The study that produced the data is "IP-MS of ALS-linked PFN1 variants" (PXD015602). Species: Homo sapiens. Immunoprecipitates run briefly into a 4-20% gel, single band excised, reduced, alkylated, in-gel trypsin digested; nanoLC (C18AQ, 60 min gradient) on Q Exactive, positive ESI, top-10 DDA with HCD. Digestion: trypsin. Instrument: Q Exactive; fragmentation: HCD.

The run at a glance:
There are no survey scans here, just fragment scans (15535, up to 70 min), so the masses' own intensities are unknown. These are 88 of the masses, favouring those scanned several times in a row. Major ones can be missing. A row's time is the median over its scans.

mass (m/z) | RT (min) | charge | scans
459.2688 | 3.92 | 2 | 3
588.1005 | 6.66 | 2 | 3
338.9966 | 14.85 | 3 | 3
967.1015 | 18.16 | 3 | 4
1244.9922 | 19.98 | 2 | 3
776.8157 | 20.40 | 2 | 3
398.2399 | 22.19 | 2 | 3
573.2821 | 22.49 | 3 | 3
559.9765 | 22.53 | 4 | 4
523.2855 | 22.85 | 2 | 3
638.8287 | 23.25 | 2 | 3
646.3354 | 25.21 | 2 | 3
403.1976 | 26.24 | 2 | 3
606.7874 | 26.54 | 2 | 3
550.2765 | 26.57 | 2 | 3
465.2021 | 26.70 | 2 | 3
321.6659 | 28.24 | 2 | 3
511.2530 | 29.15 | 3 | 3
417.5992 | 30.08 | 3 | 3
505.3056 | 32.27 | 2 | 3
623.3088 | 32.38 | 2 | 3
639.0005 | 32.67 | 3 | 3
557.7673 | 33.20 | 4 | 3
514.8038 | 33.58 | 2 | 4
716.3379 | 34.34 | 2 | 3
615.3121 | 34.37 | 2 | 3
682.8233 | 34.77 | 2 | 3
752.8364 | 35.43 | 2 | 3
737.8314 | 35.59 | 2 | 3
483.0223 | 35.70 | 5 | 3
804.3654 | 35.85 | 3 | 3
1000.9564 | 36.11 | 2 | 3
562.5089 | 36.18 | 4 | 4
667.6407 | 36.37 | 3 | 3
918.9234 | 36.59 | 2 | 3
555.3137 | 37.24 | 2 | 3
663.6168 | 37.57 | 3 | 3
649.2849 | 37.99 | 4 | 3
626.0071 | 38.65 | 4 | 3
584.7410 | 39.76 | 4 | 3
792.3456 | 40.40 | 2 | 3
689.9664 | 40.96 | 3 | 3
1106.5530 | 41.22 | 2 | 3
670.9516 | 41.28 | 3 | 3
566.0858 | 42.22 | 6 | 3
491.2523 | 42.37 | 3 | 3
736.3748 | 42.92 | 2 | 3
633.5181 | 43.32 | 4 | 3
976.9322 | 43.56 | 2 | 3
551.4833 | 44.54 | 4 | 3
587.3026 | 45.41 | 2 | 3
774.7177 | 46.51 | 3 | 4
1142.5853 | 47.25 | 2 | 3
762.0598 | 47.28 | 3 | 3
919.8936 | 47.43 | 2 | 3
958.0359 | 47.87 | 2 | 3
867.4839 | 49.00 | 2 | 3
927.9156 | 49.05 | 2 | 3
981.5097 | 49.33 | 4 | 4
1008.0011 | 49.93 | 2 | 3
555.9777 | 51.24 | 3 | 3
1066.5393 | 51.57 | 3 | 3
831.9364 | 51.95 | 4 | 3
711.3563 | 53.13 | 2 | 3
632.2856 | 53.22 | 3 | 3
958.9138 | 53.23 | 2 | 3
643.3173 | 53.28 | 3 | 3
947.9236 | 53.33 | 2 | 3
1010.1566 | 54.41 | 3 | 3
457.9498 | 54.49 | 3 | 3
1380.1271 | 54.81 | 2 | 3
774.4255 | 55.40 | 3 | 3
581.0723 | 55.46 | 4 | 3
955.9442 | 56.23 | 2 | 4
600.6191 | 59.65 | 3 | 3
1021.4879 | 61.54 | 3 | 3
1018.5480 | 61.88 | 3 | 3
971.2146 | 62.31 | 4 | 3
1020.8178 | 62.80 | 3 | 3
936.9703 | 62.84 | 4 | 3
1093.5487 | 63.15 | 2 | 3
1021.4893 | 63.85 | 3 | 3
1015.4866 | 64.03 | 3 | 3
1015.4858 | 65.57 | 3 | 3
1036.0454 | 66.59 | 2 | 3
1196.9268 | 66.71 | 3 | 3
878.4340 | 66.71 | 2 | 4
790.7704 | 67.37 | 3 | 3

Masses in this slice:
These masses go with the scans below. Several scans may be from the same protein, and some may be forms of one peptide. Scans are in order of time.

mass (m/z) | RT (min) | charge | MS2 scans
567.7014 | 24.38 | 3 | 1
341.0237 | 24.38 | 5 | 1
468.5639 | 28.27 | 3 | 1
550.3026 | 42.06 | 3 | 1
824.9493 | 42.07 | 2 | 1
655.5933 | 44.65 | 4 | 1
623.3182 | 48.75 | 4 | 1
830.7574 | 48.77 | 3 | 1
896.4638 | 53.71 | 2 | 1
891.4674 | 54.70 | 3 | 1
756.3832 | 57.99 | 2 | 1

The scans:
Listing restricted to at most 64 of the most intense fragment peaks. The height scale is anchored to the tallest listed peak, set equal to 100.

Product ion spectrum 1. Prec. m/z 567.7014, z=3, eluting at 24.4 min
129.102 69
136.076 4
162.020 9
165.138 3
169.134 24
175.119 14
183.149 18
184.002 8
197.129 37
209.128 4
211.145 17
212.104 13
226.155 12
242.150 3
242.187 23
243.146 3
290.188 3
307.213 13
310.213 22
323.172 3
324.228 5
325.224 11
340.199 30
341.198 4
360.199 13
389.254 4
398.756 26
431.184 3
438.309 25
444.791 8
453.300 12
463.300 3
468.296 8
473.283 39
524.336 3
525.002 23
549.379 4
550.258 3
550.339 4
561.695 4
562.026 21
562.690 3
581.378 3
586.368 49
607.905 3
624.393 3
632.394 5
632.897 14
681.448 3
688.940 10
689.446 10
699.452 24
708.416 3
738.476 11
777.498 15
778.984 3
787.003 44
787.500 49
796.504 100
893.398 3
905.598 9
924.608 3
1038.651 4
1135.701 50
Match: KPVLKPNKPLILANR
Certainty: very high
Competing matches: none
From: Small ribosomal subunit protein mS37 (CHCHD1, Q96BP2)
Explained peaks: 796.504 is y(7), 1135.701 is y(10), 586.368 is y(5), 787.500 is y(14)++ isotope, 787.003 is y(14)++, 473.283 is y(4), 197.129 is internal PV, 340.199 is internal KPN, 398.756 is y(7)++, 438.309 is b(4), 699.452 is y(6), 169.134 is internal PV-CO, 525.002 is y(14)+++, 242.187 is internal LK, 310.213 is internal PVL, 562.026 is p-NH3+++, 211.145 is b(4)-NH3++, 777.498 is b(7), 175.119 is y(1), 360.199 is y(3), 212.104 is internal PN, 307.213 is b(3)-H2O, 226.155 is b(2), 453.300 is b(8)++, 738.476 is y(13)++, 325.224 is b(3), 689.446 is y(12)++ isotope, 688.940 is y(12)++, 905.598 is b(8), 468.296 is internal KPNK, 444.791 is b(8)-NH3++, 632.394 is y(11)++, 324.228 is internal PLI, 389.254 is b(7)++, 1038.651 is y(9), 561.695 is p-H2O+++, 209.128 is b(2)-NH3, 550.339 is internal PNKPL, 549.379 is b(5)-NH3, 924.608 is y(8), 243.146 is internal NK

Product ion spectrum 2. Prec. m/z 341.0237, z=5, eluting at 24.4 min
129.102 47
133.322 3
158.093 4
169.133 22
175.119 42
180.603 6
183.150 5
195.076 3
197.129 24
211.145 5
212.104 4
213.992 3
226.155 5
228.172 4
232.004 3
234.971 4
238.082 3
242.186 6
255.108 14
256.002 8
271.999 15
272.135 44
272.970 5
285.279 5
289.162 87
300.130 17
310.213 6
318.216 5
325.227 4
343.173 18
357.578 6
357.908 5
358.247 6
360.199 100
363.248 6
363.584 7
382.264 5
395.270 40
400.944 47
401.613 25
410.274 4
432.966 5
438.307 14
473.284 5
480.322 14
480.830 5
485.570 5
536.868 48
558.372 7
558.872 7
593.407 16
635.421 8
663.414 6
The same neutral mass as scan 1, in a different charge state and at about the same time. Shared peaks include that scan's b(2), b(3), b(4), y(1), y(3) and y(4).
Match: KPVLKPNKPLILANR
Certainty: very high
Competing matches: none
From: Small ribosomal subunit protein mS37 (CHCHD1, Q96BP2)
Explained peaks: 360.199 is y(3), 289.162 is y(2), 272.135 is y(2)-NH3, 175.119 is y(1), 197.129 is internal PV, 169.133 is internal PV-CO, 343.173 is y(3)-NH3, 438.307 is b(4), 558.872 is b(10)++ isotope, 558.372 is b(10)++, 310.213 is internal PVL, 242.186 is internal LK, 180.603 is y(3)++, 211.145 is b(4)-NH3++, 473.284 is y(4), 226.155 is b(2), 410.274 is b(11)+++, 325.227 is b(3), 158.093 is y(1)-NH3, 212.104 is internal PN

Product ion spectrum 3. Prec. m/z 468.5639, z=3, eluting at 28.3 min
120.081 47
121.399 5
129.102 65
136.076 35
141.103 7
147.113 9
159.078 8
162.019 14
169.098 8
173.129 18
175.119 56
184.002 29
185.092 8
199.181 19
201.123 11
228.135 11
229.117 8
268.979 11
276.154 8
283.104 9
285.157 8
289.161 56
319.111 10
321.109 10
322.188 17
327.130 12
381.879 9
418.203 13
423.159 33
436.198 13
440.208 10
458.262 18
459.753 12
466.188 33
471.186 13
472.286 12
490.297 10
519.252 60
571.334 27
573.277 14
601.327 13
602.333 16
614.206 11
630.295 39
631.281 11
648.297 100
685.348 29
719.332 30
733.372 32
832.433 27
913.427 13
Match: ASLEGNLAETENR
Certainty: very high
Competing matches: none
From: Keratin, type I cytoskeletal 17 (KRT17, Q04695) (or a close relative)
Explained peaks: 648.297 is y(5), 519.252 is y(4), 175.119 is y(1), 289.161 is y(2), 630.295 is y(5)-H2O, 719.332 is y(6), 685.348 is b(7), 173.129 is internal SL-CO, 418.203 is y(3), 201.123 is internal SL, 228.135 is internal NL, 440.208 is b(5)-H2O, 159.078 is b(2), 285.157 is internal GNL

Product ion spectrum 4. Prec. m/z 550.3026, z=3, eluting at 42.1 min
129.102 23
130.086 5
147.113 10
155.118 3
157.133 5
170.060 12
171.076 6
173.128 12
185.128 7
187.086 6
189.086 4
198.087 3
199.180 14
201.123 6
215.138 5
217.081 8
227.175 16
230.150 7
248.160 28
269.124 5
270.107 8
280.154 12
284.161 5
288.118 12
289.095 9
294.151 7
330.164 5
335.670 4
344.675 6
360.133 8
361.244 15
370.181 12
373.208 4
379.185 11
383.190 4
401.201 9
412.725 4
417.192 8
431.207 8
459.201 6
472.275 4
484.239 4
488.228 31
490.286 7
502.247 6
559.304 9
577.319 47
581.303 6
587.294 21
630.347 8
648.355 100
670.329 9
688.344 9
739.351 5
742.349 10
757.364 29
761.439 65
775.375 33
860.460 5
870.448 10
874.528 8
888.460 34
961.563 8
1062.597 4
Match: KAGC(+57.02)AVTSLLASELTK
Certainty: very high
Competing matches: none
From: Protein diaphanous homolog 1 (DIAPH1, O60610)
Explained peaks: 648.355 is y(6), 761.439 is y(7), 577.319 is y(5), 888.460 is b(9), 775.375 is b(8), 488.228 is b(5), 757.364 is b(8)-H2O, 248.160 is y(2), 129.102 is y(1)-H2O, 587.294 is b(6), 227.175 is internal LL, 361.244 is y(3), 199.180 is internal LL-CO, 280.154 is y(5)-H2O++, 173.128 is internal VT-CO, 288.118 is internal ASE, 379.185 is b(8)-H2O++, 870.448 is b(9)-H2O, 147.113 is y(1), 401.201 is internal LASE, 688.344 is b(7), 289.095 is internal AGC(+57.02), 670.329 is b(7)-H2O, 559.304 is y(5)-H2O, 360.133 is internal AGC(+57.02)A, 417.192 is b(4), 217.081 is internal SE, 270.107 is internal ASE-H2O, 630.347 is y(6)-H2O, 874.528 is y(8), 961.563 is y(9), 185.128 is internal LA, 490.286 is y(4), 230.150 is y(2)-H2O, 294.151 is b(6)++, 201.123 is internal VT, 344.675 is b(7)++, 171.076 is internal TS-H2O, 330.164 is internal SEL, 215.138 is internal LT, 130.086 is y(1)-NH3, 157.133 is internal LA-CO, 860.460 is a(9), 472.275 is y(4)-H2O, 1062.597 is y(10), 189.086 is internal TS, 335.670 is b(7)-H2O++

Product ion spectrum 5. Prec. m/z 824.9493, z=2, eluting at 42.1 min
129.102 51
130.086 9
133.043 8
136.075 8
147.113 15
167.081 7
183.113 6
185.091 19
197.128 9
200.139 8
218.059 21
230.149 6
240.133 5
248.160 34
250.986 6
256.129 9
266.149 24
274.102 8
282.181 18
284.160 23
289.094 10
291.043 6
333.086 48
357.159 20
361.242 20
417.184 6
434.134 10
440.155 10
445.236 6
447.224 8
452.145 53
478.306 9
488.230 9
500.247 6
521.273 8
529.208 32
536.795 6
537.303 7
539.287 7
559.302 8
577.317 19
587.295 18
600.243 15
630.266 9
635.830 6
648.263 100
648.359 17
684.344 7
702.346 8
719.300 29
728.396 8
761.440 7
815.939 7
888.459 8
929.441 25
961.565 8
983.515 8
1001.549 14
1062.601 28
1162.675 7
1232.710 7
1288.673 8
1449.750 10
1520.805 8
Same neutral mass as scan 4, at another charge and at about the same time. Shared peaks include scan 4's y(1), y(2), y(3), y(5), y(6), y(7), y(9) and y(10).
Match: KAGC(+57.02)AVTSLLASELTK
Certainty: very high
Competing matches: none
From: Protein diaphanous homolog 1 (DIAPH1, O60610)
Explained peaks: 129.102 is y(1)-H2O, 248.160 is y(2), 1062.601 is y(10), 361.242 is y(3), 577.317 is y(5), 587.295 is b(6), 648.359 is y(6), 147.113 is y(1), 1001.549 is b(10), 1449.750 is y(14), 289.094 is internal AGC(+57.02), 488.230 is b(5), 130.086 is y(1)-NH3, 961.565 is y(9), 200.139 is b(2), 1288.673 is b(13), 888.459 is b(9), 1520.805 is y(15), 133.043 is immonium C(cam), 983.515 is b(10)-H2O, 559.302 is y(5)-H2O, 815.939 is p-H2O++, 1232.710 is y(12), 761.440 is y(7), 635.830 is b(13)-H2O++, 417.184 is b(4), 183.113 is b(2)-NH3, 536.795 is b(11)++, 230.149 is y(2)-H2O, 240.133 is b(3)-NH3

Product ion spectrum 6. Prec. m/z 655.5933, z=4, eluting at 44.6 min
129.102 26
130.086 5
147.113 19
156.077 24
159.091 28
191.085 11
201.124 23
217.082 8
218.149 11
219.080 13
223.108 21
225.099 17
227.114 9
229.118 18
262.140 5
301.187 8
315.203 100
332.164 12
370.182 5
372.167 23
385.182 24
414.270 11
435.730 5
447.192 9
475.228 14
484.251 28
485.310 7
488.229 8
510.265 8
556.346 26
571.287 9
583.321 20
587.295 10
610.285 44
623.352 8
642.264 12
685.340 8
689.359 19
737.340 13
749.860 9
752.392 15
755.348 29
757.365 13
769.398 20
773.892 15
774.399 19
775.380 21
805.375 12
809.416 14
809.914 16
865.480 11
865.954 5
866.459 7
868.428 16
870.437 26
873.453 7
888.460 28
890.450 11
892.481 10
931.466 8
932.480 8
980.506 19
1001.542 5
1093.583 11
Match: KAGC(+57.02)AVTSLLASELTKDDAMAAVPAK picked at isotope +1
Certainty: very high
Competing matches: none
From: Protein diaphanous homolog 1 (DIAPH1, O60610)
Explained peaks: 315.203 is y(3), 888.460 is b(9), 129.102 is y(1)-H2O, 870.437 is b(9)-H2O, 556.346 is y(6), 201.124 is y(2)-NH3, 775.380 is b(8), 147.113 is y(1), 774.399 is y(15)++ isotope, 809.914 is y(16)++ isotope, 773.892 is y(15)++, 809.416 is y(16)++, 757.365 is b(8)-H2O, 218.149 is y(2), 414.270 is y(4), 587.295 is b(6), 488.229 is b(5), 866.459 is y(17)++ isotope, 485.310 is y(5), 873.453 is y(9), 865.954 is y(17)++, 1001.542 is b(10), 130.086 is y(1)-NH3, 435.730 is b(9)-H2O++

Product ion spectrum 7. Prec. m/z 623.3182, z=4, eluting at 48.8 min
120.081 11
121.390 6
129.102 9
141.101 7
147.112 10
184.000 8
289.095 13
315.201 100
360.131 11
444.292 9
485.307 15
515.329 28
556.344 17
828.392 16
Match: AGC(+57.02)AVTSLLASELTKDDAMAAVPAK
Certainty: high
Competing matches: none
From: Protein diaphanous homolog 1 (DIAPH1, O60610)
Explained peaks: 315.201 is y(3), 556.344 is y(6), 485.307 is y(5), 289.095 is b(3), 360.131 is b(4), 147.112 is y(1), 129.102 is y(1)-H2O

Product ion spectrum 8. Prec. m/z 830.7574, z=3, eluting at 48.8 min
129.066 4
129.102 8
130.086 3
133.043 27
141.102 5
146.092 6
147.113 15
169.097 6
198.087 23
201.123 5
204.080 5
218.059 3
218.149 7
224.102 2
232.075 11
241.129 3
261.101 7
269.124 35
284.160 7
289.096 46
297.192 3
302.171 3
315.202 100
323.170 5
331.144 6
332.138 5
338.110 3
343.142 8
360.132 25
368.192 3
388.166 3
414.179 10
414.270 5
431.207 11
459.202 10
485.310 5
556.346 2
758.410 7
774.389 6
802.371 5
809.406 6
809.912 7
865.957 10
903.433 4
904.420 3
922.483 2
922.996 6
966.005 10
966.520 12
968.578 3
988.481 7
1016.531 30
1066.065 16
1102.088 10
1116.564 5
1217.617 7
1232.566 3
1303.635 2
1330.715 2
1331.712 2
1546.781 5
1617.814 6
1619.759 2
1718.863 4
The same neutral mass as scan 7, at another charge and at about the same time. The peaks in common include that scan's b(3), b(4), y(1), y(3), y(5) and y(6).
Match: AGC(+57.02)AVTSLLASELTKDDAMAAVPAK
Certainty: very high
Competing matches: none
From: Protein diaphanous homolog 1 (DIAPH1, O60610)
Explained peaks: 315.202 is y(3), 289.096 is b(3), 1016.531 is y(20)++, 133.043 is immonium C(cam), 360.132 is b(4), 1066.065 is y(21)++, 147.113 is y(1), 431.207 is a(5), 232.075 is internal C(+57.02)A, 966.005 is y(19)++, 865.957 is y(17)++, 459.202 is b(5), 129.102 is y(1)-H2O, 809.912 is b(16)++ isotope, 284.160 is internal TSL-H2O, 218.149 is y(2), 261.101 is a(3), 988.481 is y(10), 1217.617 is y(12), 758.410 is y(8), 1617.814 is b(16), 331.144 is internal C(+57.02)AV, 809.406 is b(16)++, 169.097 is internal PA, 414.270 is y(4), 1116.564 is y(11), 204.080 is internal C(+57.02)A-CO, 1546.781 is y(15), 332.138 is a(4), 201.123 is y(2)-NH3, 485.310 is y(5), 141.102 is internal PA-CO, 129.066 is b(2), 297.192 is y(3)-H2O, 388.166 is internal GC(+57.02)AV, 218.059 is internal GC(+57.02), 302.171 is internal TSL, 130.086 is y(1)-NH3, 922.483 is y(18)++, 556.346 is y(6), 1331.712 is y(13) isotope, 1330.715 is y(13)

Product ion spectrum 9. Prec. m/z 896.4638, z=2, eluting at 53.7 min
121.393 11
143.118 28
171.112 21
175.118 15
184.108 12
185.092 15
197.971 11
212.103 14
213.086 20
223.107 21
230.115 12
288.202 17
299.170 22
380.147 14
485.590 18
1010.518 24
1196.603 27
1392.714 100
Match: GLQTPVWTEYESILR
Certainty: very high
Competing matches: none
From: Fucose mutarotase (FUOM, A2VDF0)
Explained peaks: 1392.714 is y(11), 143.118 is a(2), 1196.603 is y(9), 1010.518 is y(8), 299.170 is b(3), 171.112 is b(2), 288.202 is y(2), 175.118 is y(1), 380.147 is internal YES

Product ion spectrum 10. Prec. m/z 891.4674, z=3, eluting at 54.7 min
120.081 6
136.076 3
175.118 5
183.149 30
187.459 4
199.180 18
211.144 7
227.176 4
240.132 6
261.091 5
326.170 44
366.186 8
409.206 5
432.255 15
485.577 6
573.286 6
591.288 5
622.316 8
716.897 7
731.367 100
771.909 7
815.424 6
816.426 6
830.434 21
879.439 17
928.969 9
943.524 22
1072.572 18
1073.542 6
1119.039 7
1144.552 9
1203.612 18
Match: LLPLDTYVESPAAVMELVPSDKER
Certainty: high
Competing matches: none
From: Fucose mutarotase (FUOM, A2VDF0)
Explained peaks: 731.367 is y(6), 326.170 is internal PLD, 183.149 is internal LP-CO, 943.524 is y(8), 830.434 is y(7), 199.180 is a(2), 1072.572 is y(9), 1203.612 is y(10), 879.439 is y(16)++, 432.255 is y(3), 928.969 is y(17)++, 366.186 is y(6)++, 211.144 is internal LP, 240.132 is internal PAA, 261.091 is internal ME, 175.118 is y(1), 227.176 is b(2), 136.076 is immonium Y

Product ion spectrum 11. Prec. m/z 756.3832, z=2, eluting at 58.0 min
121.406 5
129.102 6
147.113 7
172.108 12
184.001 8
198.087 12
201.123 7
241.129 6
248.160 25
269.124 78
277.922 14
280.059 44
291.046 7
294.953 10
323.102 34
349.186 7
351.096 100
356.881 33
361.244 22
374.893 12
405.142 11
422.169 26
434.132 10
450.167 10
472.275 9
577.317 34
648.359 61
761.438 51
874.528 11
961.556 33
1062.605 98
Compared with scan 5, this peptide measures about 137.13 Da lighter. Recurring here: that scan's y(1), y(2), y(3), y(5), y(6), y(7), y(9) and y(10). Shifted by that mass: scan 5's b(4) to 280.059 (b(3) here), b(5) to 351.096 (b(4) here), b(6) to 450.167 (b(5) here).
Match: AGC(+47.98)AVTSLLASELTK
Certainty: high
Competing matches: none
From: Protein diaphanous homolog 1 (DIAPH1, O60610)
Explained peaks: 351.096 is b(4), 1062.605 is y(10), 648.359 is y(6), 761.438 is y(7), 280.059 is b(3), 577.317 is y(5), 323.102 is a(4), 961.556 is y(9), 422.169 is a(5), 248.160 is y(2), 361.244 is y(3), 874.528 is y(8), 450.167 is b(5), 472.275 is y(4)-H2O, 147.113 is y(1), 201.123 is internal VT, 129.102 is y(1)-H2O

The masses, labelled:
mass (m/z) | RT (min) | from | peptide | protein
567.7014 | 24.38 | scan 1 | KPVLKPNKPLILANR | CHCHD1
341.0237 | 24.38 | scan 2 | KPVLKPNKPLILANR | CHCHD1
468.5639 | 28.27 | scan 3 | ASLEGNLAETENR | KRT17 (or a close relative)
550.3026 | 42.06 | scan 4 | KAGC(+57.02)AVTSLLASELTK | DIAPH1
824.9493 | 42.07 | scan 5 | KAGC(+57.02)AVTSLLASELTK | DIAPH1
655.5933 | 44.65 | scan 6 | KAGC(+57.02)AVTSLLASELTKDDAMAAVPAK picked at isotope +1 | DIAPH1
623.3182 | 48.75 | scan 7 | AGC(+57.02)AVTSLLASELTKDDAMAAVPAK | DIAPH1
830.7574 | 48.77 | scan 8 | AGC(+57.02)AVTSLLASELTKDDAMAAVPAK | DIAPH1
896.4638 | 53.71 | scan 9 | GLQTPVWTEYESILR | FUOM
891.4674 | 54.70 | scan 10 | LLPLDTYVESPAAVMELVPSDKER | FUOM
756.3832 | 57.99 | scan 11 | AGC(+47.98)AVTSLLASELTK | DIAPH1

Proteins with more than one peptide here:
- Scans 4, 5, 6, 7, 8 and 11: 4 peptides of Protein diaphanous homolog 1 (DIAPH1, O60610). These scans cover residues 1224-1249 of its 1272 residues.
- Scans 9 and 10: 2 peptides of Fucose mutarotase (FUOM, A2VDF0). These scans cover residues 65-103 of its 154 residues.